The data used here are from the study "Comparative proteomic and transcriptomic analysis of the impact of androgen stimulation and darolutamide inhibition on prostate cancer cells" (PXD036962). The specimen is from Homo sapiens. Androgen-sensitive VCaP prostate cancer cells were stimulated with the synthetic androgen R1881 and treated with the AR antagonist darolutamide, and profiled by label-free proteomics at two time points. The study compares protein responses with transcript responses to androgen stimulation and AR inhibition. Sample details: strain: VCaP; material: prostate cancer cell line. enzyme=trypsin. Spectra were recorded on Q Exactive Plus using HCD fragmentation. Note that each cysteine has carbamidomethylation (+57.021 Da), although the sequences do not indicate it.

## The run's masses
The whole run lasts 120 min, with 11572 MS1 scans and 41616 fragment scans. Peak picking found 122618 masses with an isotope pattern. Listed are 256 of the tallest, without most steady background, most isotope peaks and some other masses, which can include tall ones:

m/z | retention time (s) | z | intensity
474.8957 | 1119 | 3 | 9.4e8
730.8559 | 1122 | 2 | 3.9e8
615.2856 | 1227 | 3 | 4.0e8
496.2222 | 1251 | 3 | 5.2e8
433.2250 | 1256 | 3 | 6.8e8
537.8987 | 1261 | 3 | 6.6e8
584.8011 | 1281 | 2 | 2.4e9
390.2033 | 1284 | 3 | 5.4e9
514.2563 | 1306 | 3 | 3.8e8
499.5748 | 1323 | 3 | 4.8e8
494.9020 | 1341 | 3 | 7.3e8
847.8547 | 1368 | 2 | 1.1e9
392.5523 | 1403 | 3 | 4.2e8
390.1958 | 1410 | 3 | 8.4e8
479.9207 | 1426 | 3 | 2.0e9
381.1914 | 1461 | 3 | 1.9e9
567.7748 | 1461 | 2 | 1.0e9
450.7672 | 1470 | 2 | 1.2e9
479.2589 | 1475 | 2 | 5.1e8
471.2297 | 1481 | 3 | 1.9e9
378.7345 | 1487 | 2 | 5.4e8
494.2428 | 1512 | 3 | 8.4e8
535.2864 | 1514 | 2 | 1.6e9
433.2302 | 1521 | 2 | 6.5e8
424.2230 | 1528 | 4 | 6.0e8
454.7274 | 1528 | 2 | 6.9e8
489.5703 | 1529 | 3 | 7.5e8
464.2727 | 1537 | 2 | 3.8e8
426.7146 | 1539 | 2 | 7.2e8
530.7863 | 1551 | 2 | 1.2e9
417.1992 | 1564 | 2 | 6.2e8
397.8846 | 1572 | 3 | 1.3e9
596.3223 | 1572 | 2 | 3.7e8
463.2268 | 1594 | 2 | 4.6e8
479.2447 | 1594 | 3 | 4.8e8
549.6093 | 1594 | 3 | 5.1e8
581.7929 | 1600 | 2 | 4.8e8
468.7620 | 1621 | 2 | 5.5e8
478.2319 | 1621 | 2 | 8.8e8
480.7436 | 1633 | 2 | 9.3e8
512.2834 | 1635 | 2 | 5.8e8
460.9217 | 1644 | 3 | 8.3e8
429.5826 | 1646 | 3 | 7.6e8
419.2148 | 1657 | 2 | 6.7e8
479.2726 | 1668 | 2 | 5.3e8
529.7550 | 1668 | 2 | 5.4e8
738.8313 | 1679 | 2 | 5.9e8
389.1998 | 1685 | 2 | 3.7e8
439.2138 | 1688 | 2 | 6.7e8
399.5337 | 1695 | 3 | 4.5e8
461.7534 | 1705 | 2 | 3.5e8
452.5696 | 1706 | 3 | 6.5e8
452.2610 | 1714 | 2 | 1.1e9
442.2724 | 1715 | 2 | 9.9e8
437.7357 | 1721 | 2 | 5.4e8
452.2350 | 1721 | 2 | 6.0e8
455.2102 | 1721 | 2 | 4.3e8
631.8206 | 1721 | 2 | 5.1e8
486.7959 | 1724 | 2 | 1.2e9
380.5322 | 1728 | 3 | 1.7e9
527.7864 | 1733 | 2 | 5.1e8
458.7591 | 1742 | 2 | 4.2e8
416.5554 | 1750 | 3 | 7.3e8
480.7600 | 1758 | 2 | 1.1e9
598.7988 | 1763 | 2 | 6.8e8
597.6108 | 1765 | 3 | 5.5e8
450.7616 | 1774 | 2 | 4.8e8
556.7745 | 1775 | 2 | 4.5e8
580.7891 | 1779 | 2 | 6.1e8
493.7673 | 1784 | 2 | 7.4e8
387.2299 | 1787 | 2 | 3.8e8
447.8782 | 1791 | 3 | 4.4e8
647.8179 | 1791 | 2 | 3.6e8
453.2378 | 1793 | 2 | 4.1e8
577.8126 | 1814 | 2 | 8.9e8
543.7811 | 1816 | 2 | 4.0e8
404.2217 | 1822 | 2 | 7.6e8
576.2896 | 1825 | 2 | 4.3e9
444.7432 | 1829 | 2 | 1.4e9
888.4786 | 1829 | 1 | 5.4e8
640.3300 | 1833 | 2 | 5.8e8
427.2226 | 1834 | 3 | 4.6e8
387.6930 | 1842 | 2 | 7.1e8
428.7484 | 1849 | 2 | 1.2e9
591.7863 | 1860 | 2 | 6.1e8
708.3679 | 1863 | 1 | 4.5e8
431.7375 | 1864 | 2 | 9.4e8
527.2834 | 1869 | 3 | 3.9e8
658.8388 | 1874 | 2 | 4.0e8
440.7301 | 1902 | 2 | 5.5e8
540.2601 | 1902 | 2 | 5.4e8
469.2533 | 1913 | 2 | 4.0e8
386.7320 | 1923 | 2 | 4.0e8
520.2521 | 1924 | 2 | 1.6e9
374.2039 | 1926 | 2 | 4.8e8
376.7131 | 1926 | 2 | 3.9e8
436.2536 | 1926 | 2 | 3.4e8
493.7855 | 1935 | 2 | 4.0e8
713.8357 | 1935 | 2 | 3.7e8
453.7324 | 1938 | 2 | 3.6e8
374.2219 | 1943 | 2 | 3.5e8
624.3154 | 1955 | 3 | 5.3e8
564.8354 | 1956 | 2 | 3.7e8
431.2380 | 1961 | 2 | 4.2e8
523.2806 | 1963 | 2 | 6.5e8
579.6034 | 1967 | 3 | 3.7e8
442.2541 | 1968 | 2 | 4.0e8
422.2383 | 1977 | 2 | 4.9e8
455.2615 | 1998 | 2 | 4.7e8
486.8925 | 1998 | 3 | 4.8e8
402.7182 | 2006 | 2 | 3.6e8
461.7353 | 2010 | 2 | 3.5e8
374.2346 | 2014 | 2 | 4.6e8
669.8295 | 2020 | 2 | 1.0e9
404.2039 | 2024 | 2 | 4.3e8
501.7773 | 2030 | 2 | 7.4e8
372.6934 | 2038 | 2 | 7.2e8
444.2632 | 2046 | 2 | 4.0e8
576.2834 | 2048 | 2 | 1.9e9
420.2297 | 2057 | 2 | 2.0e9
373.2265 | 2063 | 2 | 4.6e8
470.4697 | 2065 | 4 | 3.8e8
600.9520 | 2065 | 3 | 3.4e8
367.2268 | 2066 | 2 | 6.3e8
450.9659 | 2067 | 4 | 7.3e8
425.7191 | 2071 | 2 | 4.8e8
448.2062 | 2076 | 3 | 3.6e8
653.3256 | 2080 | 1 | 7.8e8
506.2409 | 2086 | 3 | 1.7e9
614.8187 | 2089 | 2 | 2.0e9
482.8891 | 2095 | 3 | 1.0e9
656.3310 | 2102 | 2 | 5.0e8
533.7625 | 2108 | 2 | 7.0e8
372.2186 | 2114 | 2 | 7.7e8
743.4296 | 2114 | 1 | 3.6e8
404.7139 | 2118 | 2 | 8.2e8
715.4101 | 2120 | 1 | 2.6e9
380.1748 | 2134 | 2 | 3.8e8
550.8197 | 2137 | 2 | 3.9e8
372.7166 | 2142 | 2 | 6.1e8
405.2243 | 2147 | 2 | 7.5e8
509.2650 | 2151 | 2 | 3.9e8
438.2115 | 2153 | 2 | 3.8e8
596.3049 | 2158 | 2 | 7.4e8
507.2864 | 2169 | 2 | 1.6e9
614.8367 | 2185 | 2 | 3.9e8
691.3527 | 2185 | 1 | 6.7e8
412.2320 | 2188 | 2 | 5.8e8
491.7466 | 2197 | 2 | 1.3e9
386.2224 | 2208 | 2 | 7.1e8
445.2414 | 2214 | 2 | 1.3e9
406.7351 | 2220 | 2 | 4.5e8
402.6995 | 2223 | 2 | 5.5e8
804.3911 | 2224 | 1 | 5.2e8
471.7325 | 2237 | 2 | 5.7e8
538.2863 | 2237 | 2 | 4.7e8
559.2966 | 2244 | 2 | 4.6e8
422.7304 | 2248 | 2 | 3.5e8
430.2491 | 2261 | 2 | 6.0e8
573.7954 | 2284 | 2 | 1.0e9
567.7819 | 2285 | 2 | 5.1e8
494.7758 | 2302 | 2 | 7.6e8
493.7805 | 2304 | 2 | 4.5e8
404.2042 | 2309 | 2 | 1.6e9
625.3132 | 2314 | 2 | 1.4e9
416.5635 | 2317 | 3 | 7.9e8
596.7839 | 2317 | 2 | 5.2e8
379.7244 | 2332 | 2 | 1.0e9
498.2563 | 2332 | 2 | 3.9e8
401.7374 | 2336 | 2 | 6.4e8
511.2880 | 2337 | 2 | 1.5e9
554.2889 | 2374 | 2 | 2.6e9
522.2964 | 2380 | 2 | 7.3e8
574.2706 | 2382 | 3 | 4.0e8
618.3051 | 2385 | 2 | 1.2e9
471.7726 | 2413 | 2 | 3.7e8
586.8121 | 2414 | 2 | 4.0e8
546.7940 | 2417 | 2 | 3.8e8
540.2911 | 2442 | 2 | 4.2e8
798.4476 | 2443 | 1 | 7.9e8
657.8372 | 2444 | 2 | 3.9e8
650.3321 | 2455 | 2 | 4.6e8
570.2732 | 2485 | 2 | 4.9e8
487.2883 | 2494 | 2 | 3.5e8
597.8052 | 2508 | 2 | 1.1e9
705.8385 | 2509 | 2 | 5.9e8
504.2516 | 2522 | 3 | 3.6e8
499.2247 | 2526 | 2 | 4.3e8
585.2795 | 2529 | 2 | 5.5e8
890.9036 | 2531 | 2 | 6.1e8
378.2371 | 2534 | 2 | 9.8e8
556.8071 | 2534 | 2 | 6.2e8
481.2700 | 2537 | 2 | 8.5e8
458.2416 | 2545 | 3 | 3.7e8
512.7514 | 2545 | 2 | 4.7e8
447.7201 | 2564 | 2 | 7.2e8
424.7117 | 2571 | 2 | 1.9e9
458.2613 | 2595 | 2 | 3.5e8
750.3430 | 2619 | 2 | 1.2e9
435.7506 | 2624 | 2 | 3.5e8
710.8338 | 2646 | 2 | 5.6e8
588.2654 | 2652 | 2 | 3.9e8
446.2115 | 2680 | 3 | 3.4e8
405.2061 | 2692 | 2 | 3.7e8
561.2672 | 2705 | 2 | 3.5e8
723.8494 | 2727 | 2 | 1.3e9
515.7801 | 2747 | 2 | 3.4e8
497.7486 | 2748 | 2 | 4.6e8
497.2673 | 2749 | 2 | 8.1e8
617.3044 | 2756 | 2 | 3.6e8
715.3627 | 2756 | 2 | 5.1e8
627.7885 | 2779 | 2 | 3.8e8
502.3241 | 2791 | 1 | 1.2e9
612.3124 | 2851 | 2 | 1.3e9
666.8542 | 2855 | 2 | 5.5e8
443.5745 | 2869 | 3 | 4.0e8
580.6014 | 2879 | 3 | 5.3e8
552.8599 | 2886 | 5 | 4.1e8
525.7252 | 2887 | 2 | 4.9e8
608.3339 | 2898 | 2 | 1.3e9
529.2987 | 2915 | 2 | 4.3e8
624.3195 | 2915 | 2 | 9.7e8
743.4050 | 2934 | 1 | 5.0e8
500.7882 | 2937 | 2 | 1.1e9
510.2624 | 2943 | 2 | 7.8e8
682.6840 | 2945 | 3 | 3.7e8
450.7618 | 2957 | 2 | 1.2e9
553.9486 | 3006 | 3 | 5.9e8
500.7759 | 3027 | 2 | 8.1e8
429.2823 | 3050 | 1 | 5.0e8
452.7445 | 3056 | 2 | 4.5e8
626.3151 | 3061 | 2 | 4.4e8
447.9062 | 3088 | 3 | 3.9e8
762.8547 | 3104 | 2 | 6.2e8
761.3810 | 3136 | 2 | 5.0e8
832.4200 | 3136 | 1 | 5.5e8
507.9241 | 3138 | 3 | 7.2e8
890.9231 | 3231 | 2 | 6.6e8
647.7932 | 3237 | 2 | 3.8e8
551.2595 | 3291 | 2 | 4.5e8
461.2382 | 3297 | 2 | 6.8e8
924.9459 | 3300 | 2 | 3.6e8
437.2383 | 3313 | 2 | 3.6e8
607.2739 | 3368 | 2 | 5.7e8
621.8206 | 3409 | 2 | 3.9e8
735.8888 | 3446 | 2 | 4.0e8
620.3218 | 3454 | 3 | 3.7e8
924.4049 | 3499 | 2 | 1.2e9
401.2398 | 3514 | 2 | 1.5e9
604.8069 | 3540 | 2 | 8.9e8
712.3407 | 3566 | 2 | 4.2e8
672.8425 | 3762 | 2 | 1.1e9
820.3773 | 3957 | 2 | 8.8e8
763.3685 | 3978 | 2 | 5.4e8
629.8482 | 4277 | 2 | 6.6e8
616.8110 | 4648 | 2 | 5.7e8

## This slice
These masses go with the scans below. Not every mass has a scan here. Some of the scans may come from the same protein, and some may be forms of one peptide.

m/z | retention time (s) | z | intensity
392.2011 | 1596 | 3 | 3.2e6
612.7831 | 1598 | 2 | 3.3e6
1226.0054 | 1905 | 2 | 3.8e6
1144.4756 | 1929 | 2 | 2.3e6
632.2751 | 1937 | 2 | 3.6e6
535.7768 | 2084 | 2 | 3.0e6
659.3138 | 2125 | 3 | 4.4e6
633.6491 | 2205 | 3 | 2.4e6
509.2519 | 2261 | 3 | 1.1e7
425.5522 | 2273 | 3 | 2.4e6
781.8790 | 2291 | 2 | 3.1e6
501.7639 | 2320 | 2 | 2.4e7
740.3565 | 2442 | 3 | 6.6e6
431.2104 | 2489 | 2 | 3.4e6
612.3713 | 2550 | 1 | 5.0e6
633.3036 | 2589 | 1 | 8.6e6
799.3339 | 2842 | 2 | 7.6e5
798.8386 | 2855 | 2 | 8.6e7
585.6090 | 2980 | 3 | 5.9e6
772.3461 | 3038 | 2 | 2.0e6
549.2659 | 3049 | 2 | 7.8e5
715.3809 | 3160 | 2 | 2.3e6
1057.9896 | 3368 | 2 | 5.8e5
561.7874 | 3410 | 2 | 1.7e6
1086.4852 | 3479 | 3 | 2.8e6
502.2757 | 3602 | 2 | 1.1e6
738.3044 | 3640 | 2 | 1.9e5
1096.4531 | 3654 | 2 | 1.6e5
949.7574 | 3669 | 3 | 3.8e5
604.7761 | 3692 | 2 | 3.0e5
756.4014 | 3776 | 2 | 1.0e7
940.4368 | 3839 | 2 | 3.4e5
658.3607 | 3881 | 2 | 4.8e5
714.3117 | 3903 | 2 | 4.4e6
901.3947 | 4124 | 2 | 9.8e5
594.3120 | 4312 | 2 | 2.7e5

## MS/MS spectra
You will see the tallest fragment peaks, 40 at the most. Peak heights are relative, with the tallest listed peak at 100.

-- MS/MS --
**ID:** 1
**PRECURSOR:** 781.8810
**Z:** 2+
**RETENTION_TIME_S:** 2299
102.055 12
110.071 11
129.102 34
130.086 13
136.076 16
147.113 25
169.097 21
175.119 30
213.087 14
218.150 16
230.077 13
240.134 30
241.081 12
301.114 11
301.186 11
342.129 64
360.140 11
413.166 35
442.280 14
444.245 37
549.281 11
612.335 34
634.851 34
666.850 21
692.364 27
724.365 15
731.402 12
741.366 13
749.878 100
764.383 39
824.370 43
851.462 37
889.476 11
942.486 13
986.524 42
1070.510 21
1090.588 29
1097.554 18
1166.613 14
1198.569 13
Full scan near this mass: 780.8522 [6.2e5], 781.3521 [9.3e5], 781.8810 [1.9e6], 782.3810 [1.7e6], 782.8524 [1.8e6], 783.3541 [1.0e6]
Best match: DN[+0.9840]GIRPSSLEQM[+15.9949]AK [40%]
Protein: Trifunctional enzyme subunit beta, mitochondrial (HADHB, P55084), if the peptide is right
Ions assigned: y1 (147.113); y2 (218.150); y12(2+) (666.850); y13(2+) (724.365); b10 (1070.510); b11 (1198.569); y1-H2O (129.102); y1-NH3 (130.086); y3-CH4SO (301.186); y9-CH4SO (942.486); y12-CH4SO(2+) (634.851); y13-CH4SO(2+) (692.364); prec-CH4SO(2+) (749.878); immonium E (102.055)

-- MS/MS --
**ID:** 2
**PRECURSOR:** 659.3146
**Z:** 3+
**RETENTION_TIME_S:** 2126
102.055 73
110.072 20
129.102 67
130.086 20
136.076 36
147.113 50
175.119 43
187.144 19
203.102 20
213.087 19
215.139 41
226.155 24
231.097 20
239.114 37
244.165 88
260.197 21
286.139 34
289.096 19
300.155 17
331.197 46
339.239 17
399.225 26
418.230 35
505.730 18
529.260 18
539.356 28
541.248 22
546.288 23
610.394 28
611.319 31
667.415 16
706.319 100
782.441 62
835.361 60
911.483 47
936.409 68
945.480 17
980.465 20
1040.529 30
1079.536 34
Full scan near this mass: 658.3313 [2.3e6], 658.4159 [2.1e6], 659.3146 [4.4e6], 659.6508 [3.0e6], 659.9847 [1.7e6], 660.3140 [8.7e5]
Best match: KPLSLAGDEETECQSSPK [99%]
Protein: tRNA 2'-phosphotransferase 1 (TRPT1, Q86TN4)
Ions assigned: y1 (147.113); y2 (244.165); y3 (331.197); y4 (418.230); y5 (546.288); y6 (706.319); y7 (835.361); y8 (936.409); b2 (226.155); b3 (339.239); b5 (539.356); b6 (610.394); b7 (667.415); b8 (782.441); b9 (911.483); b10 (1040.529); y1-H2O (129.102); y1-NH3 (130.086); y5-NH3 (529.260); int. ET-CO (203.102); int. ET-H2O (213.087); int. ET (231.097); int. CQ (289.096); immonium E (102.055)

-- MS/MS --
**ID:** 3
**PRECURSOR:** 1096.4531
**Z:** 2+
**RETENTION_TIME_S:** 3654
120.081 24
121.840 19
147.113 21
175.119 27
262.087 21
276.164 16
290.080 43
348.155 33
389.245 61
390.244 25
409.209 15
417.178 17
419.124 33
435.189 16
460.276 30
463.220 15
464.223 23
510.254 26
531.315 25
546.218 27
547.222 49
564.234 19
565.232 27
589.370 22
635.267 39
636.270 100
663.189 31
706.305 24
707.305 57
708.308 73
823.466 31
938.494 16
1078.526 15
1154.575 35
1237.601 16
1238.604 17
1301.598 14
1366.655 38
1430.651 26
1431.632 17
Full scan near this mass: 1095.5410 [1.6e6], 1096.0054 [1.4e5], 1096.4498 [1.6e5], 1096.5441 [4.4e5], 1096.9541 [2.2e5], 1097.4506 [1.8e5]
Best match: CEEEDVEM[+15.9949]SEDAYTVLTR [99%]
Protein: RuvB-like 2 (RUVBL2, Q9Y230)
Ions assigned: y1 (175.119); y2 (276.164); y3 (389.245); y5 (589.370); y7 (823.466); y8 (938.494); y10 (1154.575); y11 (1301.598); y12 (1430.651); b2 (290.080); b3 (419.124); b5 (663.189); y11-CH4SO (1237.601); y12-CH4SO (1366.655); y12-NH3(2+) (707.305); a2 (262.087); y11-CH4SO iso1 (1238.604)

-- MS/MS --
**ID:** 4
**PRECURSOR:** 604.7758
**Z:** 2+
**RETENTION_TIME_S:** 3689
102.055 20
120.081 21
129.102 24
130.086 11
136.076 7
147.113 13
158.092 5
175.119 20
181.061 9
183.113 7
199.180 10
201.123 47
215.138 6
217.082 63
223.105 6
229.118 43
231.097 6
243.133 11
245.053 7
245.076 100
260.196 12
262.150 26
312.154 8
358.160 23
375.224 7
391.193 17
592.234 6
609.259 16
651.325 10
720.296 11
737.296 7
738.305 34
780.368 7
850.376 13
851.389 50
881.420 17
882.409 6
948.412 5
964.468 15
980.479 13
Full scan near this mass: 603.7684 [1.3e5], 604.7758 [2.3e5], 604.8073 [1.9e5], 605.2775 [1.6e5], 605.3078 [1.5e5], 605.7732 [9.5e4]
Best match: DEILEW[+31.9898]ESR [90%]
Protein: Sorting nexin-1 (SNX1, Q13596)
Ions assigned: y1 (175.119); y2 (262.150); y3 (391.193); y4 (609.259); y5 (738.305); y6 (851.389); y7 (964.468); b2 (245.076); b3 (358.160); y1-NH3 (158.092); y4-NH3 (592.234); y5-H2O (720.296); a2 (217.082); int. EI-CO (215.138); int. EI (243.133); immonium E (102.055)

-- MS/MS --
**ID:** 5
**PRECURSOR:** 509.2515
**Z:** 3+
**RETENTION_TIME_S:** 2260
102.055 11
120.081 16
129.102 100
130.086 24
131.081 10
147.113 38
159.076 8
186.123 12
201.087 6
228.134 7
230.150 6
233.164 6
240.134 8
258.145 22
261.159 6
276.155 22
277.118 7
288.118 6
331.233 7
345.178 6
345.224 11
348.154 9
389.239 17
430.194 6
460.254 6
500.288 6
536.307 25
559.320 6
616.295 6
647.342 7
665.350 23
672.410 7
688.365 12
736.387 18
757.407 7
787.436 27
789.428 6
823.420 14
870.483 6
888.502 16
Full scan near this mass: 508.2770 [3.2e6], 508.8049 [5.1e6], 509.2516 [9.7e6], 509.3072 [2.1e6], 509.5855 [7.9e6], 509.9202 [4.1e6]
Best match: VGKEDSSSAEFLEK [99%]
Protein: Sorting nexin-1 (SNX1, Q13596)
Ions assigned: y1 (147.113); y2 (276.155); y3 (389.239); y4 (536.307); y5 (665.350); y6 (736.387); y7 (823.420); b6 (616.295); y1-NH3 (130.086); y2-H2O (258.145); y5-H2O (647.342); a2 (129.102); int. SA-CO (131.081); int. SA (159.076); int. GK (186.123); int. AE (201.087); int. FL-CO (233.164); int. FL (261.159); int. EF (277.118); int. SAE (288.118); int. AEF (348.154); int. GKED (430.194); immonium E (102.055); immonium F (120.081)

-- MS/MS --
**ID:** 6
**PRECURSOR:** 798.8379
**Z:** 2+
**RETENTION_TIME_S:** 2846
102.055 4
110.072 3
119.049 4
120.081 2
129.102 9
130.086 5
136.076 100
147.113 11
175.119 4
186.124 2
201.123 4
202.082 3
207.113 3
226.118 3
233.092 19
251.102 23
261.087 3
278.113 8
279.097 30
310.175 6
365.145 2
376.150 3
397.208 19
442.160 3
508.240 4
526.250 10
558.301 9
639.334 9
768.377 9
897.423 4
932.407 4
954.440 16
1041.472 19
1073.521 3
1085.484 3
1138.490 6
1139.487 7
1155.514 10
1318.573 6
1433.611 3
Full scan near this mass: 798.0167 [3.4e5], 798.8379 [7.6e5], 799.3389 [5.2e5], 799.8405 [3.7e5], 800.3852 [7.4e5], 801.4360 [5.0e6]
Best match: YDYNSGEELESYK [99%]
Protein: Serine-threonine kinase receptor-associated protein (STRAP, Q9Y3F4)
Ions assigned: y1 (147.113); y2 (310.175); y3 (397.208); y4 (526.250); y5 (639.334); y6 (768.377); y7 (897.423); y8 (954.440); y9 (1041.472); y10 (1155.514); y11 (1318.573); y12 (1433.611); b2 (279.097); b3 (442.160); y1-H2O (129.102); y1-NH3 (130.086); y4-H2O (508.240); y10-NH3 (1138.490); b2-H2O (261.087); a2 (251.102); int. NS (202.082); int. YN (278.113); int. YNS (365.145); immonium E (102.055); immonium Y (136.076); y10-NH3 iso1 (1139.487)

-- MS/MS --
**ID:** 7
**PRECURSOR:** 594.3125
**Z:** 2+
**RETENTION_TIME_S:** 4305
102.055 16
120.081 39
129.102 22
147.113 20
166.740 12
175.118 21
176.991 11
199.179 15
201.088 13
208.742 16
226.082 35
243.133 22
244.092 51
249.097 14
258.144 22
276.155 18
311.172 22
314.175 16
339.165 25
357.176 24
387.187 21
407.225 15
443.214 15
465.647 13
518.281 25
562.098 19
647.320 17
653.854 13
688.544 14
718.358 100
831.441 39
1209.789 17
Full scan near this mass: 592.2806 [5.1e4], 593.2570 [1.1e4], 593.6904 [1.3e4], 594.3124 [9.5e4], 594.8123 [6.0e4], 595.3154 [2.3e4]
Best match: ENLIAELEEK [99%]
Protein: Sin3 histone deacetylase corepressor complex component SDS3 (SUDS3, Q9H7L9)
Ions assigned: y1 (147.113); y2 (276.155); y4 (518.281); y5 (647.320); y6 (718.358); y7 (831.441); b2 (244.092); b3 (357.176); y1-H2O (129.102); y2-H2O (258.144); y3-H2O (387.187); y7-H2O(2+) (407.225); b2-H2O (226.082); b3-H2O (339.165); a1 (102.055); int. AE (201.088); int. EL (243.133); int. AELE (443.214)

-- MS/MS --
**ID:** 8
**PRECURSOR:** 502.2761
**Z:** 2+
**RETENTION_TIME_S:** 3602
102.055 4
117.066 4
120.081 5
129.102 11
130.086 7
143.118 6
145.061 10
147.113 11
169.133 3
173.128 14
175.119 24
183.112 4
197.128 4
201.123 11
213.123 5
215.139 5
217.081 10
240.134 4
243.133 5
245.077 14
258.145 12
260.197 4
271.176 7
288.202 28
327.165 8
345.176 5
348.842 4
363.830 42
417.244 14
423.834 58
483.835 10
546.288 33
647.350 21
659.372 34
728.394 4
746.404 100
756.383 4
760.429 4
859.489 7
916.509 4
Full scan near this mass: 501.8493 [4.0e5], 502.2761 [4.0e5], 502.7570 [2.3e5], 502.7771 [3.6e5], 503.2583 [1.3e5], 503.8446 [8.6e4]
Best match: SGLSLEELR [99%]
Protein: Kinesin-like protein KIF1B (KIF1B, O60333)
Ions assigned: y1 (175.119); y2 (288.202); y3 (417.244); y4 (546.288); y5 (659.372); y6 (746.404); y7 (859.489); y8 (916.509); b2 (145.061); b3 (258.145); b4 (345.176); y2-NH3 (271.176); y6-H2O (728.394); b3-H2O (240.134); b4-H2O (327.165); a2 (117.066); int. LS-CO (173.128); int. LS-H2O (183.112); int. LS (201.123); int. LE-CO (215.139); int. LE (243.133); immonium E (102.055)

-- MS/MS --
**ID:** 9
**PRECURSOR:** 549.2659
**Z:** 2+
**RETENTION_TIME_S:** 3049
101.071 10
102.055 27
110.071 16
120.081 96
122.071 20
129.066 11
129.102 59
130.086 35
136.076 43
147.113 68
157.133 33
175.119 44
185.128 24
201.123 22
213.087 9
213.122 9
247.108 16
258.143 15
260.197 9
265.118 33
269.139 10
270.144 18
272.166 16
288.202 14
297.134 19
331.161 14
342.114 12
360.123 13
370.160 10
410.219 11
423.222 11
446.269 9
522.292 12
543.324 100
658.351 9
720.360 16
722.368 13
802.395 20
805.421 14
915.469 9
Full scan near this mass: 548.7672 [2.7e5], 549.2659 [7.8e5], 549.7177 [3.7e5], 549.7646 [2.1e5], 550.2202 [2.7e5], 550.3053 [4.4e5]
Best match: EYFDPATVR [99%]
Protein: Zinc finger homeobox protein 3 (ZFHX3, Q15911)
Ions assigned: y1 (175.119); y4 (446.269); y5 (543.324); y5(2+) (272.166); y6 (658.351); y7 (805.421); a1 (102.055); a2 (265.118); int. TV (201.123); int. DP (213.087); int. PAT (270.144); immonium F (120.081); immonium Y (136.076)

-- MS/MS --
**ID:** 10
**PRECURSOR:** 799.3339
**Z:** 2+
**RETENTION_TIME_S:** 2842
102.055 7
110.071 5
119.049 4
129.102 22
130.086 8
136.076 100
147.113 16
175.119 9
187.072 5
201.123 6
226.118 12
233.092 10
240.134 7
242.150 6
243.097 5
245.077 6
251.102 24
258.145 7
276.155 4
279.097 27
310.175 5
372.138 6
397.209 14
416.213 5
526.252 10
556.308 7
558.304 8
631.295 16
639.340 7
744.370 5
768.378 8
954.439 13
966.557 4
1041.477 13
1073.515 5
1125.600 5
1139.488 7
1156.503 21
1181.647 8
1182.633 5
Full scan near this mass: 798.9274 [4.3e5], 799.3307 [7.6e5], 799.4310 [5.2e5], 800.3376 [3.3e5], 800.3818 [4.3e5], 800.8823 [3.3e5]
Relative to scan 6, the neutral mass is about 0.99 Da heavier. Shared peaks include that scan's y1, y2, y3, y4, y5, y6, y8 and y9. Shifted by that mass: that scan's y10 to 1156.503.
Best match: YDYN[+0.9840]SGEELESYK [98%]
Protein: Serine-threonine kinase receptor-associated protein (STRAP, Q9Y3F4)
Ions assigned: y1 (147.113); y2 (310.175); y3 (397.209); y4 (526.252); y5 (639.340); y6 (768.378); y8 (954.439); y9 (1041.477); y10 (1156.503); b2 (279.097); y1-H2O (129.102); y1-NH3 (130.086); y10-NH3 (1139.488); a2 (251.102); int. GE (187.072); immonium E (102.055); immonium Y (136.076)

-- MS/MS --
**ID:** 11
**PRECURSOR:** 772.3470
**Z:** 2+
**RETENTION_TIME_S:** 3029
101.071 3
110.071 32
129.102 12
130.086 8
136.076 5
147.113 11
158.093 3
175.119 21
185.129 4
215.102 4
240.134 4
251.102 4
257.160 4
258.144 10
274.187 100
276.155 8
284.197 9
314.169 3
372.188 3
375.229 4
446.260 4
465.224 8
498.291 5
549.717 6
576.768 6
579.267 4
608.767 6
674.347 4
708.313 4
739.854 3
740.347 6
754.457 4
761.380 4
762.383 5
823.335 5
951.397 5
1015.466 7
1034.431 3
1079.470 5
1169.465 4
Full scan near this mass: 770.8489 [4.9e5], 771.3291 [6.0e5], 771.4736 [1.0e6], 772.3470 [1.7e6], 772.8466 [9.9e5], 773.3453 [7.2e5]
Best match: [+27.9949]-WLHNEDQM[+15.9949]AVEK [85%]
Protein: Transaldolase (TALDO1, P37837)
Ions assigned: y1 (147.113); y2 (276.155); y3 (375.229); y4 (446.260); y9 (1079.470); y10(2+) (608.767); b3 (465.224); b4 (579.267); b5 (708.313); b6 (823.335); b7 (951.397); b8(2+) (549.717); b9 (1169.465); y1-H2O (129.102); y1-NH3 (130.086); y2-H2O (258.144); y9-CH4SO (1015.466); y10-CH4SO(2+) (576.768); b8-CH4SO (1034.431); prec-CH4SO(2+) (740.347); immonium Q (101.071); immonium H (110.071)

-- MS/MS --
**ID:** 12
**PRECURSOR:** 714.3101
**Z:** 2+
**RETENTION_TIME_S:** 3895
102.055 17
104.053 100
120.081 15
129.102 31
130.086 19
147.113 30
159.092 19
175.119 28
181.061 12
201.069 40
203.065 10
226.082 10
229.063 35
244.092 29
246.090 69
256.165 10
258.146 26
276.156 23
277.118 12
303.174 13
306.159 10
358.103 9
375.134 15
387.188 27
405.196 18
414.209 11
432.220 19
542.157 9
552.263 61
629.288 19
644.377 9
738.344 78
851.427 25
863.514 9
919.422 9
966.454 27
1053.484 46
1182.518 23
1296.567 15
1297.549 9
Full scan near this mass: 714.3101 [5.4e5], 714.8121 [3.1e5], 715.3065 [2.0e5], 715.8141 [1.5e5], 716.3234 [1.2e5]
Best match: MNESDIWFEEK [99%]
Protein: Sorting nexin-1 (SNX1, Q13596)
Ions assigned: y1 (147.113); y2 (276.156); y3 (405.196); y4 (552.263); y5 (738.344); y6 (851.427); y7 (966.454); y8 (1053.484); y9 (1182.518); y10 (1296.567); b2 (246.090); b3 (375.134); y1-H2O (129.102); y1-NH3 (130.086); y2-H2O (258.146); y3-H2O (387.188); b2-NH3 (229.063); b3-NH3 (358.103); int. SD (203.065); int. NE-H2O (226.082); int. NE (244.092); int. FE (277.118); immonium E (102.055); immonium M (104.053); immonium F (120.081); immonium W (159.092)

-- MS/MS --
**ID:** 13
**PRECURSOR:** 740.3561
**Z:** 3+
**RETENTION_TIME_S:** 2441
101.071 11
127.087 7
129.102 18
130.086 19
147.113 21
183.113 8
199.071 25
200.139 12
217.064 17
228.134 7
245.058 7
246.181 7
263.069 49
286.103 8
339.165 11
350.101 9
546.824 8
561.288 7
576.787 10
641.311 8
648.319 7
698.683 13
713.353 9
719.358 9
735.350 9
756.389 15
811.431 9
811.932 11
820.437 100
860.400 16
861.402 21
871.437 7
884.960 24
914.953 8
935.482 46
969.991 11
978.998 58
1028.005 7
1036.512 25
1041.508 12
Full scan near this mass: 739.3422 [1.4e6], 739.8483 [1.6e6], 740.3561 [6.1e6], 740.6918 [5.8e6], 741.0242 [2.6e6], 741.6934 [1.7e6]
Best match: M[+15.9949]DSTEPAYSEK[+42.0470]RYDEIVK [35%]
Protein: Elongation factor 1-alpha 2 (EEF1A2, Q05639), if the peptide is right
Ions assigned: y1 (147.113); y2 (246.181); y8(2+) (546.824); y13(2+) (820.437); y14(2+) (884.960); y15(2+) (935.482); y16(2+) (978.998); y17(2+) (1036.512); b2 (263.069); b3 (350.101); y1-H2O (129.102); y1-NH3 (130.086); y13-H2O(2+) (811.431); y13-NH3(2+) (811.932); y16-H2O(2+) (969.991); y17-NH3(2+) (1028.005); b2-CH4SO (199.071); b2-H2O (245.058); b3-CH4SO (286.103)

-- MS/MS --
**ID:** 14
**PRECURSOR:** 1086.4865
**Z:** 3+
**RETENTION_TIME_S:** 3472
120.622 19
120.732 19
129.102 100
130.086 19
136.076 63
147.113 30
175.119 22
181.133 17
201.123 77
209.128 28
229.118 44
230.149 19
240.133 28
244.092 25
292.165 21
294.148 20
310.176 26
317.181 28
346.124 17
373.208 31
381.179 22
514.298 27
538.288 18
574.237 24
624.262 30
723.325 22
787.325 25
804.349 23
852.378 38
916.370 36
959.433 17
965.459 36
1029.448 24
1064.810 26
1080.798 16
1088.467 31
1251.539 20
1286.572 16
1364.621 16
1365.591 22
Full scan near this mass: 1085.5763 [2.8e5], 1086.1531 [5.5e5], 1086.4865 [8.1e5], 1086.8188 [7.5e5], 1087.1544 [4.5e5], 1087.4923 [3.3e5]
Best match: none found

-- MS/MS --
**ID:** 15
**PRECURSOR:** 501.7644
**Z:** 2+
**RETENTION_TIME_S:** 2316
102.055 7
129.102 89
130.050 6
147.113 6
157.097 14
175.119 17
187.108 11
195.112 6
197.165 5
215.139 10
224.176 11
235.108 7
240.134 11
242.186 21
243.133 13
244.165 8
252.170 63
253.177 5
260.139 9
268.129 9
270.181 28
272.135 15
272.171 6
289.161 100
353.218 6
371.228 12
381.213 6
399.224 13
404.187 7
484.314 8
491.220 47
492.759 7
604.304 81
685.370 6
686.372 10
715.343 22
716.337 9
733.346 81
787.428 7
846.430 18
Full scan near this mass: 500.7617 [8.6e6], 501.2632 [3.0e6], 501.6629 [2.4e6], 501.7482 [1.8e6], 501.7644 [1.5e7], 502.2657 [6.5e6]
Best match: [+27.9949]-KLELSDNR [85%]; alternatively K[+27.9949]LELSDNR [5%]
These differ only in where the modification sits.
Protein: Acidic leucine-rich nuclear phosphoprotein 32 family member A (ANP32A, P39687)
Ions assigned under the best match: y1 (175.119); y2 (289.161); y3 (404.187); y4 (491.220); y5 (604.304); y6 (733.346); y7 (846.430); b1 (157.097); b2 (270.181); b3 (399.224); y2-NH3 (272.135); y6-H2O (715.343); b2-H2O (252.170); b3-H2O (381.213); a1 (129.102); a2 (242.186); a3 (371.228); prec-H2O(2+) (492.759); int. LE-CO (215.139); int. LE (243.133); immonium E (102.055)

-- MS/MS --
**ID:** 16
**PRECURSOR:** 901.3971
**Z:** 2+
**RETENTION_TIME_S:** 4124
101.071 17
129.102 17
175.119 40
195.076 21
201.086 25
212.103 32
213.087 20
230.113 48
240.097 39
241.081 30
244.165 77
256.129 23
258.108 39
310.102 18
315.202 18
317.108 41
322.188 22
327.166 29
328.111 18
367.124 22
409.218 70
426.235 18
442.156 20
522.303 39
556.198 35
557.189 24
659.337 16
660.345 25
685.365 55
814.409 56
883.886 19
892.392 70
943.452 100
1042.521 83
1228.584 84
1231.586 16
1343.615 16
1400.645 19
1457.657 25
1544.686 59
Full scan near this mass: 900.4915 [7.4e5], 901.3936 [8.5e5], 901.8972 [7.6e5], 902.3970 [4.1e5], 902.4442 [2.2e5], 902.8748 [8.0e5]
Best match: QESGGDGEVEEYLSFR [99%]
Protein: DNA excision repair protein ERCC-6 (ERCC6, Q03468)
Ions assigned: y1 (175.119); y2 (322.188); y3 (409.218); y4 (522.303); y5 (685.365); y6 (814.409); y7 (943.452); y8 (1042.521); y10 (1228.584); y11 (1343.615); y12 (1400.645); y13 (1457.657); y14 (1544.686); b2 (258.108); b2-H2O (240.097); b2-NH3 (241.081); b3-NH3 (328.111); b5-NH3 (442.156); b6-H2O (556.198); b6-NH3 (557.189); a1 (101.071); a2 (230.113); prec-H2O(2+) (892.392); int. SGGD (317.108)

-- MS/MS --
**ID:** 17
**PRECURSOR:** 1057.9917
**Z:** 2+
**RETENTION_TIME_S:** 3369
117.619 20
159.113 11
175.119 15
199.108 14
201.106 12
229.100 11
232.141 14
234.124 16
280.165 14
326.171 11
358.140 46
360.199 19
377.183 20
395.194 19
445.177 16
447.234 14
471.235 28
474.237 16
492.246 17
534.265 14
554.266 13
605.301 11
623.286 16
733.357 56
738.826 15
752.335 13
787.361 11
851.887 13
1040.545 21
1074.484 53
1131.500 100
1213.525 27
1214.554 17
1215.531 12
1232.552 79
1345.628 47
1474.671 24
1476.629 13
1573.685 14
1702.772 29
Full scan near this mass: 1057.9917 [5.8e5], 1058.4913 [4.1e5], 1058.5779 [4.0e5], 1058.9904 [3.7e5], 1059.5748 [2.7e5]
Best match: EPVSPMELTGPEDGAASSGAGR [99%]
Protein: Lysine-specific demethylase 4B (KDM4B, O94953)
Ions assigned: y1 (175.119); y2 (232.141); y4 (360.199); y5 (447.234); y6 (534.265); y7 (605.301); y9 (733.357); y12 (1074.484); y13 (1131.500); y14 (1232.552); y15 (1345.628); y16 (1474.671); y18 (1702.772); y18(2+) (851.887); b3 (326.171); y14-H2O (1214.554); y14-NH3 (1215.531); b4-H2O (395.194); b5-H2O (492.246); b6-H2O (623.286); b7-H2O (752.335); a2 (199.108); int. PM-CO (201.106); int. PM (229.100); int. PME (358.140); int. SPME (445.177)

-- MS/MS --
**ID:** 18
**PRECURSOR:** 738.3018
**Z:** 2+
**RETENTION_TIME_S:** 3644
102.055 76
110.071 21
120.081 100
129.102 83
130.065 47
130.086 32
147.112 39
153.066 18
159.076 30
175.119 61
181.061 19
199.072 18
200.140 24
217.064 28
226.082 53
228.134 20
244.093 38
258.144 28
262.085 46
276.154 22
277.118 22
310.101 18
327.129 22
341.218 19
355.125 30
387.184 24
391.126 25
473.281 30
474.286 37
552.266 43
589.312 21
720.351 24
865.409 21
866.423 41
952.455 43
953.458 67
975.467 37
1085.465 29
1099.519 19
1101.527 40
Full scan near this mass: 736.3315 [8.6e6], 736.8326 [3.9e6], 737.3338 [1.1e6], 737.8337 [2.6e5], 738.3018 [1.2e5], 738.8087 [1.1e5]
Relative to scan 12, the neutral mass is about 47.98 Da heavier. Shared peaks include scan 12's y1, y2 and y4.
Best match: M[+15.9949]NESDIW[+31.9898]FEEK [85%]
Protein: Sorting nexin-1 (SNX1, Q13596)
Ions assigned: y1 (147.112); y2 (276.154); y4 (552.266); y8 (1085.465); b2 (262.085); b3 (391.126); y1-H2O (129.102); y1-NH3 (130.086); y2-H2O (258.144); y3-H2O (387.184); y6-H2O (865.409); b3-CH4SO (327.129); immonium E (102.055); immonium F (120.081)

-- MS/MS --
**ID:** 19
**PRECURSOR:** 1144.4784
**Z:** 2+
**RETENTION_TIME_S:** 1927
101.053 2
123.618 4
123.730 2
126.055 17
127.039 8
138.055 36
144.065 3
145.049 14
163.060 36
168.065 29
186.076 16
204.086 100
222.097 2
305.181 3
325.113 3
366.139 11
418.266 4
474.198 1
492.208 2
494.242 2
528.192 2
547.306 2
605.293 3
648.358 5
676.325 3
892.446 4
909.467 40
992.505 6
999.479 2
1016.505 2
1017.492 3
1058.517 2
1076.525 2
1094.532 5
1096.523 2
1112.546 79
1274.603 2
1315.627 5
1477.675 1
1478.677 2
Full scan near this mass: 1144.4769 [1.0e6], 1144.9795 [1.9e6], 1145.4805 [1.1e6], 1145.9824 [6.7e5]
Best match: N[+1378.4757]FTEIASK [90%]
Protein: Glutamate carboxypeptidase 2 (FOLH1, Q04609) (or a close relative)
Ions assigned: y3 (305.181); y4 (418.266); y5 (547.306); y6 (648.358); b4 (492.208); b5 (605.293); b6 (676.325); b4-H2O (474.198); ox HexNAc fragment (138.055); ox HexNAc fragment (144.065); ox HexNAc-2H2O (168.065); ox HexNAc-H2O (186.076); ox HexNAc (204.086); ox HexHexNAc (366.139); ox Hex2HexNAc (528.192); Y0 (909.467); Y1 (1112.546); Y2 (1315.627); Y3 (1477.675); Y3 iso1 (1478.677)

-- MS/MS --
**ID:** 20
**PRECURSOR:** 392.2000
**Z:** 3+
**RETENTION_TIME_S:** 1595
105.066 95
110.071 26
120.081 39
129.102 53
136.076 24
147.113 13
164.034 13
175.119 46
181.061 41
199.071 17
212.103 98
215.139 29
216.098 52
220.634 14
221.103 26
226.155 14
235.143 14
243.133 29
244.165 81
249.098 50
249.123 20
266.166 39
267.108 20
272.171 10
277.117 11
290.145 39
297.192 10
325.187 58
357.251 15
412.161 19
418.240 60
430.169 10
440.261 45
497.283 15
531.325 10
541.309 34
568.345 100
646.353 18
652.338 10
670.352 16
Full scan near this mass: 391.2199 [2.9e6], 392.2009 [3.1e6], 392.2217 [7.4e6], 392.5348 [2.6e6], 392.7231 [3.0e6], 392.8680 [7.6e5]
Best match: EHYVDLKDR [99%]
Protein: Nucleoside diphosphate kinase A (NME1, P15531) (or a close relative)
Ions assigned: y1 (175.119); y2 (290.145); y3 (418.240); y4 (531.325); y4(2+) (266.166); y5 (646.353); b2 (267.108); b3 (430.169); b2-H2O (249.098); b3-H2O (412.161); immonium H (110.071); immonium Y (136.076)

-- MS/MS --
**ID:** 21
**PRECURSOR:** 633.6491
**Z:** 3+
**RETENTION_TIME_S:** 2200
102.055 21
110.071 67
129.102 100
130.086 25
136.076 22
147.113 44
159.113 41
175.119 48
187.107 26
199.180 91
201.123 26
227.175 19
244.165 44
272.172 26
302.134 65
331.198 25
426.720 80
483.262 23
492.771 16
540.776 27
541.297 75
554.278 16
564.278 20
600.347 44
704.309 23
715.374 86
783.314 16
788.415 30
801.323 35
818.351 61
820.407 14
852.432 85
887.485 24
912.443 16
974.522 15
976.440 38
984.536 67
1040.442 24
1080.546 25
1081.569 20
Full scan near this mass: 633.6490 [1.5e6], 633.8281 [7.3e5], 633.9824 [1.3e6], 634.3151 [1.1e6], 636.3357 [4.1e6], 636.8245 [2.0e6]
Best match: KDTETENPPVENTLSPK [99%]
Protein: Trimethylguanosine synthase (TGS1, Q96RS0)
Ions assigned: y1 (147.113); y2 (244.165); y3 (331.198); y7 (788.415); y8 (887.485); y9 (984.536); y9(2+) (492.771); y10(2+) (541.297); b6 (704.309); b7 (818.351); y1-H2O (129.102); y1-NH3 (130.086); b7-NH3 (801.323); immonium E (102.055)

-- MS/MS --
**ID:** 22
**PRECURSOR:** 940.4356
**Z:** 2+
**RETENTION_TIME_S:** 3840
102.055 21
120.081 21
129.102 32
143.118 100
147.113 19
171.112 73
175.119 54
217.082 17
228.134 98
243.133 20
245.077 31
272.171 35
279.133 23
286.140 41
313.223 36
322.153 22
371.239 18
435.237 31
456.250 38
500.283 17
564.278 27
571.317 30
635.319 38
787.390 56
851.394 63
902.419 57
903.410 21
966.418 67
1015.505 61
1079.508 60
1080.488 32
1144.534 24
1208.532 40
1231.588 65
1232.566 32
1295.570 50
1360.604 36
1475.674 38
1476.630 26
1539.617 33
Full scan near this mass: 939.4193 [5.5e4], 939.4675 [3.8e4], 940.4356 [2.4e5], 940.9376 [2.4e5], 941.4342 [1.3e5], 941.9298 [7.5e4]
Best match: GIGLDESELDSEAELM[+15.9949]R [99%]
Protein: Trimethylguanosine synthase (TGS1, Q96RS0)
Ions assigned: y1 (175.119); y2 (322.153); y3 (435.237); y4 (564.278); y5 (635.319); y7 (851.394); y8 (966.418); y9 (1079.508); y10 (1208.532); y11 (1295.570); b2 (171.112); b3 (228.134); b5 (456.250); y3-CH4SO (371.239); y4-CH4SO (500.283); y5-CH4SO (571.317); y7-CH4SO (787.390); y8-CH4SO (902.419); y9-CH4SO (1015.505); y16-NH3(2+) (903.410); a2 (143.118); int. ES (217.082); int. EL (243.133); int. DE (245.077); int. GLD (286.140); immonium E (102.055)

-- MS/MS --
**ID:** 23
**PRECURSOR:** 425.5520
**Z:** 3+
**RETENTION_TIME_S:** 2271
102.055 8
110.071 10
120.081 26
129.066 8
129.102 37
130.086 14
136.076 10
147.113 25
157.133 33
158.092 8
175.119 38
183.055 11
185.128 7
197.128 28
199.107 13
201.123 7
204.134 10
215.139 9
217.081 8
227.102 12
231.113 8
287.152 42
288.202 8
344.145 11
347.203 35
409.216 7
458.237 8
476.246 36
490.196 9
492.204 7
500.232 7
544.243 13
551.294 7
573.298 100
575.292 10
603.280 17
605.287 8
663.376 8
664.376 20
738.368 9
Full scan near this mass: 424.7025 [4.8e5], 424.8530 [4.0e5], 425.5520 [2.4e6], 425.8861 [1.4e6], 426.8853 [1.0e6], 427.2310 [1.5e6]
Best match: MKDDLVPETAR [98%]
Protein: Zinc finger protein 512B (ZNF512B, Q96KM6)
Ions assigned: y1 (175.119); y3 (347.203); y4 (476.246); y5 (573.298); y5(2+) (287.152); b4 (490.196); b5 (603.280); y1-NH3 (158.092); y4-H2O (458.237); int. VP (197.128); int. PE-CO (199.107); int. PE (227.102); int. DDL (344.145); immonium E (102.055)

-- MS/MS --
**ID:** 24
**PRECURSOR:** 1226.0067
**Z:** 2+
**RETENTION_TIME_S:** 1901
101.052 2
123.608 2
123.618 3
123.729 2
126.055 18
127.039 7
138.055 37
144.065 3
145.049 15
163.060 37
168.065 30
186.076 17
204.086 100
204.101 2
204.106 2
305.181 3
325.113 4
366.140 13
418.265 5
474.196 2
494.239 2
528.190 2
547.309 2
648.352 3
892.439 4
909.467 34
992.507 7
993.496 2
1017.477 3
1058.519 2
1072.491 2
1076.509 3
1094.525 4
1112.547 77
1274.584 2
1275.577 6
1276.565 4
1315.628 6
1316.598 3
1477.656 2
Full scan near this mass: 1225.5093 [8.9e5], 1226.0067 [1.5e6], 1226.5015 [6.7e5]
Best match: N[+1540.5285]FTEIASK picked at isotope +1 [90%]
Protein: Glutamate carboxypeptidase 2 (FOLH1, Q04609) (or a close relative)
Ions assigned: y3 (305.181); y4 (418.265); y5 (547.309); y6 (648.352); b4-H2O (474.196); ox HexNAc fragment (138.055); ox HexNAc fragment (144.065); ox HexNAc-2H2O (168.065); ox HexNAc-H2O (186.076); ox HexNAc (204.086); ox HexHexNAc (366.140); ox Hex2HexNAc (528.190); Y0 (909.467); Y1 (1112.547); Y2 (1315.628); Y3 (1477.656)

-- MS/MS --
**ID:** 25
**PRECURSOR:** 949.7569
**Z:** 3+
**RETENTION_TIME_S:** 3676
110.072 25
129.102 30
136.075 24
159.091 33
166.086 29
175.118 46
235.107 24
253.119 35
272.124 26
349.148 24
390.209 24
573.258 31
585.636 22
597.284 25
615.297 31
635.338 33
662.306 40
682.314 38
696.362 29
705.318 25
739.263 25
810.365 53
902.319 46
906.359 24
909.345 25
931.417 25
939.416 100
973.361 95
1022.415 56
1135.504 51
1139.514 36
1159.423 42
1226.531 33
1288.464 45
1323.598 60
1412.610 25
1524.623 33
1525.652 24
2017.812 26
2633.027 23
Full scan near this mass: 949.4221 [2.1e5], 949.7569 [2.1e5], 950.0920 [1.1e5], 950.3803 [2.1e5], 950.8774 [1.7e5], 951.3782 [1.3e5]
Best match: KEYEEDDILASDDPSSIEQYENTR picked at isotope +1 [90%]
Protein: Trimethylguanosine synthase (TGS1, Q96RS0)
Ions assigned: y1 (175.118); y3 (390.209); y5 (682.314); y6 (810.365); y7 (939.416); y9 (1139.514); y10 (1226.531); y11 (1323.598); y11(2+) (662.306); b7 (909.345); b8 (1022.415); b9 (1135.504); immonium Y (136.075)

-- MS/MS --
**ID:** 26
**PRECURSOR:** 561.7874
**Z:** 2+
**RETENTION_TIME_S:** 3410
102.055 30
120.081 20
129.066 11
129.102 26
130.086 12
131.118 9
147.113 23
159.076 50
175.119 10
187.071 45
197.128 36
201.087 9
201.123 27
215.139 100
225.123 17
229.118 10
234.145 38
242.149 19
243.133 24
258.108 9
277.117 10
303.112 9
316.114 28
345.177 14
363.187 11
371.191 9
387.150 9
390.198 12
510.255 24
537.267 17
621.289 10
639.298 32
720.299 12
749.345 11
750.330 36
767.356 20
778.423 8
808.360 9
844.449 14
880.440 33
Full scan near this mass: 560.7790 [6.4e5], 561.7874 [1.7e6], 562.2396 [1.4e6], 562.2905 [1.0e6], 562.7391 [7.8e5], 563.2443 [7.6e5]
Best match: EILQEFESK [99%]
Protein: DNA excision repair protein ERCC-6 (ERCC6, Q03468)
Ions assigned: y1 (147.113); y2 (234.145); y3 (363.187); y4 (510.255); y5 (639.298); y6 (767.356); y7 (880.440); b2 (243.133); y1-H2O (129.102); y1-NH3 (130.086); y3-H2O (345.177); y5-H2O (621.289); y6-H2O (749.345); y6-NH3 (750.330); b2-H2O (225.123); a1 (102.055); a2 (215.139); int. LQ (242.149); int. QE (258.108); int. EF (277.117); int. LQE (371.191); immonium F (120.081)

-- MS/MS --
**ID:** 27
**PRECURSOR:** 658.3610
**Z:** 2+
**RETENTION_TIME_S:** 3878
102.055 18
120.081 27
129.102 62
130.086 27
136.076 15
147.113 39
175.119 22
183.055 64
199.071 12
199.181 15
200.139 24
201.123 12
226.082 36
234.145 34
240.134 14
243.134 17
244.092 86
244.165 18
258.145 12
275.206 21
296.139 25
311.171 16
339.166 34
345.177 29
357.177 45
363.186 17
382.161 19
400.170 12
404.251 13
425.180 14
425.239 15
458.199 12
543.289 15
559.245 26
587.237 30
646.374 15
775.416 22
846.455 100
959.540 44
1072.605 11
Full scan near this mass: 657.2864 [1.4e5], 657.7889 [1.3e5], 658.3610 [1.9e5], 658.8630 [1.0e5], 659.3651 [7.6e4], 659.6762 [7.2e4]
Relative to scan 7, this peptide measures about 128.10 Da heavier. Recurring here: scan 7's b2, b3 and y1. Shifted by that mass: scan 7's y2 to 404.251 (y3 here), y4 to 646.374 (y5 here), y5 to 775.416 (y6 here), y6 to 846.455 (y7 here), y7 to 959.540 (y8 here).
Best match: ENLIAELEEKK [99%]
Protein: Sin3 histone deacetylase corepressor complex component SDS3 (SUDS3, Q9H7L9)
Ions assigned: y1 (147.113); y2 (275.206); y3 (404.251); y5 (646.374); y6 (775.416); y7 (846.455); y8 (959.540); b2 (244.092); b3 (357.177); y1-H2O (129.102); y1-NH3 (130.086); b2-H2O (226.082); b3-H2O (339.166); a1 (102.055); int. EK-H2O (240.134); int. EL (243.134); int. EK (258.145)

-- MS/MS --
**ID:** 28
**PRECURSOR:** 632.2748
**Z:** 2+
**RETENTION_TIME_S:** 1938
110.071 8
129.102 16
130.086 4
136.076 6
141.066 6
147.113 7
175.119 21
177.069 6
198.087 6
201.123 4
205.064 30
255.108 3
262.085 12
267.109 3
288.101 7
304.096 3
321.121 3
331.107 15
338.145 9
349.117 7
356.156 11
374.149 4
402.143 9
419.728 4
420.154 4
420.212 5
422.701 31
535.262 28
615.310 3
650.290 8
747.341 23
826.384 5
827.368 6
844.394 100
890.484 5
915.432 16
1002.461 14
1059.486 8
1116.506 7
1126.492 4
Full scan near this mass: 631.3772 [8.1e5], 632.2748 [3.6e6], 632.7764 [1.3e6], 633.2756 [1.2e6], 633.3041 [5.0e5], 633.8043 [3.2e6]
Best match: M[+15.9949]GGSAPPDSSWR [99%]
Protein: Glutamate carboxypeptidase 2 (FOLH1, Q04609) (or a close relative)
Ions assigned: y1 (175.119); y4 (535.262); y5 (650.290); y6 (747.341); y7 (844.394); y7(2+) (422.701); y8 (915.432); y9 (1002.461); y10 (1059.486); y11 (1116.506); b2 (205.064); b3 (262.085); b4 (349.117); b5 (420.154); y7-H2O (826.384); y7-NH3 (827.368); b2-CH4SO (141.066); b3-CH4SO (198.087); b4-H2O (331.107); b5-CH4SO (356.156); b5-H2O (402.143); a2 (177.069); a4 (321.121)

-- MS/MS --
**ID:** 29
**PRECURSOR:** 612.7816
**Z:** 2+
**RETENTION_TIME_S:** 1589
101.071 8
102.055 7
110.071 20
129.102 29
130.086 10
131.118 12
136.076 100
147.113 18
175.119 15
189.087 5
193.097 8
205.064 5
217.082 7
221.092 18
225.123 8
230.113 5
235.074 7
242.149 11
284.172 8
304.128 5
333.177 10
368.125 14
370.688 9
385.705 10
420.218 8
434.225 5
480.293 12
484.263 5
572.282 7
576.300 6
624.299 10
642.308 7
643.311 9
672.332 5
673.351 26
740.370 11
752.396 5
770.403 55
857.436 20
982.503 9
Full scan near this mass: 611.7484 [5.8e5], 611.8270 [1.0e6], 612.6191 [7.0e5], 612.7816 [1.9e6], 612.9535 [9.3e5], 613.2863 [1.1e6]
Best match: YGM[+15.9949]SPPGSVADK [99%]
Protein: Large ribosomal subunit protein uL24m (MRPL24, Q96A35)
Ions assigned: y1 (147.113); y3 (333.177); y6 (576.300); y7 (673.351); y8 (770.403); y8(2+) (385.705); y9 (857.436); b2 (221.092); b3 (368.125); y1-H2O (129.102); y1-NH3 (130.086); y8-H2O (752.396); y9-H2O(2+) (420.218); b3-CH4SO (304.128); a2 (193.097); int. GM[+15.9949] (205.064); int. M[+15.9949]S (235.074); immonium Y (136.076)

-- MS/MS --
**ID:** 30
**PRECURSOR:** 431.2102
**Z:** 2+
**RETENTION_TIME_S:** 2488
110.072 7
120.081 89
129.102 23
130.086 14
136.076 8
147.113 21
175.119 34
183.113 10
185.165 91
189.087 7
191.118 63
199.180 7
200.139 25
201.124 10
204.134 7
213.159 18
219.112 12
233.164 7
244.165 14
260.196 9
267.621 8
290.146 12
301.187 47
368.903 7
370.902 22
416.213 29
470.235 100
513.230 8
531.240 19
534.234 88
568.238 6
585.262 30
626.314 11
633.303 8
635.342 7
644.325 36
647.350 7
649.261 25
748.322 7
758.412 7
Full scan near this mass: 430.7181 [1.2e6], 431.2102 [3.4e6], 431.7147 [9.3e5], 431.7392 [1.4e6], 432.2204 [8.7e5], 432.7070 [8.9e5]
Best match: LVDPM[+15.9949]DR [99%]
Protein: Large ribosomal subunit protein uL24m (MRPL24, Q96A35) (or a close relative)
Ions assigned: y1 (175.119); y2 (290.146); y4 (534.234); y4(2+) (267.621); y5 (649.261); y6 (748.322); b2 (213.159); y4-CH4SO (470.235); y5-CH4SO (585.262); a2 (185.165)

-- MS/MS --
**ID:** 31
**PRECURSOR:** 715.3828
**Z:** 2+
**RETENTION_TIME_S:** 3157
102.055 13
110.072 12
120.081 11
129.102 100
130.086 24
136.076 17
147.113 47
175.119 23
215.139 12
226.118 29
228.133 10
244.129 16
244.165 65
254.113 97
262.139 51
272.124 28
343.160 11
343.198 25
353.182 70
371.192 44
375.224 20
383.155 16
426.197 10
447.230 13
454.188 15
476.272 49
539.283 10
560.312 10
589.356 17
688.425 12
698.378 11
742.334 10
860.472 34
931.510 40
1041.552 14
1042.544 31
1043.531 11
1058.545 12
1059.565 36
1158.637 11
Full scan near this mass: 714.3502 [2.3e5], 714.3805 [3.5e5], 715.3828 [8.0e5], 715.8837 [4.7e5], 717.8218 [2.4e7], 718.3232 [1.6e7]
Best match: [+27.9949]-DKVQAGDVITIDK [90%]
Protein: RuvB-like 2 (RUVBL2, Q9Y230)
Ions assigned: y1 (147.113); y2 (262.139); y3 (375.224); y4 (476.272); y5 (589.356); y6 (688.425); y8 (860.472); y9 (931.510); y10 (1059.565); y11 (1158.637); b2 (272.124); b3 (371.192); b7 (742.334); y1-H2O (129.102); y1-NH3 (130.086); y10-H2O (1041.552); y10-NH3 (1042.544); b2-H2O (254.113); b3-H2O (353.182); a2 (244.129); a3 (343.198); int. IT (215.139); int. VQ (228.133); int. AGDV (343.160)

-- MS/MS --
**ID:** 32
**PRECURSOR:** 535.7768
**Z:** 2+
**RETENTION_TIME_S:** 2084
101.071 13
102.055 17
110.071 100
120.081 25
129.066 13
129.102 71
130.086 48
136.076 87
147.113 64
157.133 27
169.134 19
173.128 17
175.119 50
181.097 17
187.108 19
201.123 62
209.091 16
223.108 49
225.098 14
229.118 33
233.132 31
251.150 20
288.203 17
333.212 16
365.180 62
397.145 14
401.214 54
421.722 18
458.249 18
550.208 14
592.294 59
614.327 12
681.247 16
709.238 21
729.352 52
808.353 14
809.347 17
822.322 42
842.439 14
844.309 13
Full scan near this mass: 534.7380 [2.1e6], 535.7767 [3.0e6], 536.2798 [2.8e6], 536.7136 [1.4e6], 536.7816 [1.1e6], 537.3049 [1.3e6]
Best match: N[+0.9840]IIHGSDSVK [95%]
Protein: a variant or close relative of Nucleoside diphosphate kinase A (NME1, P15531)
Ions assigned: y1 (147.113); y3 (333.212); y6 (592.294); y7 (729.352); y7(2+) (365.180); y8 (842.439); y8(2+) (421.722); b2 (229.118); y1-H2O (129.102); y1-NH3 (130.086); b8-NH3 (808.353); a2 (201.123); int. SV (187.108); int. IH (251.150); int. HGSD (397.145); immonium H (110.071)

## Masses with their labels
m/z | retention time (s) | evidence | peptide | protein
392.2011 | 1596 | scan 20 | EHYVDLKDR | NME1 (or a close relative)
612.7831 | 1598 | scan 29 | YGM[+15.9949]SPPGSVADK | MRPL24
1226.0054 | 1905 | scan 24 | N[+1540.5285]FTEIASK picked at isotope +1 | FOLH1 (or a close relative)
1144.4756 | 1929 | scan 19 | N[+1378.4757]FTEIASK | FOLH1 (or a close relative)
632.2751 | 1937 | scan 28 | M[+15.9949]GGSAPPDSSWR | FOLH1 (or a close relative)
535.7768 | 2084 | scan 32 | N[+0.9840]IIHGSDSVK | a variant or close relative of NME1
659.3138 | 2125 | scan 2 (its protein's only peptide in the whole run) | KPLSLAGDEETECQSSPK | TRPT1 (rests on one peptide)
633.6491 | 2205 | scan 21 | KDTETENPPVENTLSPK | TGS1
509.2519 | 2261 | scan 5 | VGKEDSSSAEFLEK | SNX1
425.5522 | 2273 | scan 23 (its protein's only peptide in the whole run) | MKDDLVPETAR | ZNF512B (rests on one peptide)
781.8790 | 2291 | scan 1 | DN[+0.9840]GIRPSSLEQM[+15.9949]AK (only a guess) | HADHB, if the peptide is right
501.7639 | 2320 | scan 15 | [+27.9949]-KLELSDNR (site uncertain) | ANP32A
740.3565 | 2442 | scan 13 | M[+15.9949]DSTEPAYSEK[+42.0470]RYDEIVK (only a guess) | EEF1A2, if the peptide is right
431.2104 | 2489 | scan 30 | LVDPM[+15.9949]DR | MRPL24 (or a close relative)
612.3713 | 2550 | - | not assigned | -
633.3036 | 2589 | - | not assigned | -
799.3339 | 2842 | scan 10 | YDYN[+0.9840]SGEELESYK | STRAP
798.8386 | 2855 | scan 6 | YDYNSGEELESYK | STRAP
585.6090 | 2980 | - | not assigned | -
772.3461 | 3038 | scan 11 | [+27.9949]-WLHNEDQM[+15.9949]AVEK | TALDO1
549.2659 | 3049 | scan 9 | EYFDPATVR | ZFHX3
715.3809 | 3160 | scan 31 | [+27.9949]-DKVQAGDVITIDK | RUVBL2
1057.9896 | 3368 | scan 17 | EPVSPMELTGPEDGAASSGAGR | KDM4B
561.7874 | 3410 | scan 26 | EILQEFESK | ERCC6
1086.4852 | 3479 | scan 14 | not assigned | -
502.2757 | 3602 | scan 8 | SGLSLEELR | KIF1B
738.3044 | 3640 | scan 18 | M[+15.9949]NESDIW[+31.9898]FEEK | SNX1
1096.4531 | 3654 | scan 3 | CEEEDVEM[+15.9949]SEDAYTVLTR | RUVBL2
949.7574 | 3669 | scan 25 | KEYEEDDILASDDPSSIEQYENTR picked at isotope +1 | TGS1
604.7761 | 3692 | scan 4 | DEILEW[+31.9898]ESR | SNX1
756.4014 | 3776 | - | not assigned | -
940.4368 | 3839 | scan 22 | GIGLDESELDSEAELM[+15.9949]R | TGS1
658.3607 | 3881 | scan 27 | ENLIAELEEKK | SUDS3
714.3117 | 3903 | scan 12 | MNESDIWFEEK | SNX1
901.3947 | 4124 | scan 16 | QESGGDGEVEEYLSFR | ERCC6
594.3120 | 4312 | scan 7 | ENLIAELEEK | SUDS3

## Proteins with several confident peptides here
- Scans 3 and 31: 2 peptides of RuvB-like 2 (RUVBL2, Q9Y230). These scans cover residues 185-197 and 375-392 of its 463 residues.
- Scans 4, 5, 12 and 18: 3 peptides of Sorting nexin-1 (SNX1, Q13596). These scans cover residues 224-237, 302-312 and 451-459 of its 522 residues.
- Scans 7 and 27: 2 peptides of Sin3 histone deacetylase corepressor complex component SDS3 (SUDS3, Q9H7L9). These scans cover residues 148-158 of its 328 residues.
- Scans 16 and 26: 2 peptides of DNA excision repair protein ERCC-6 (ERCC6, Q03468). These scans cover residues 33-48 and 1449-1457 of its 1493 residues.
- Scans 19, 24 and 28: 2 peptides of Glutamate carboxypeptidase 2 (FOLH1, Q04609). These scans cover residues 309-320 and 638-645 of its 750 residues. Each could also come from a close relative.
- Scans 20 and 32: 2 peptides of Nucleoside diphosphate kinase A (NME1, P15531) or of its close relatives.
- Scans 21, 22 and 25: 3 peptides of Trimethylguanosine synthase (TGS1, Q96RS0). These scans cover residues 79-95, 144-167 and 175-191 of its 853 residues.
- Scans 29 and 30: 2 peptides of Large ribosomal subunit protein uL24m (MRPL24, Q96A35). These scans cover residues 21-32 and 122-128 of its 216 residues. 1 of the peptides could also come from a close relative.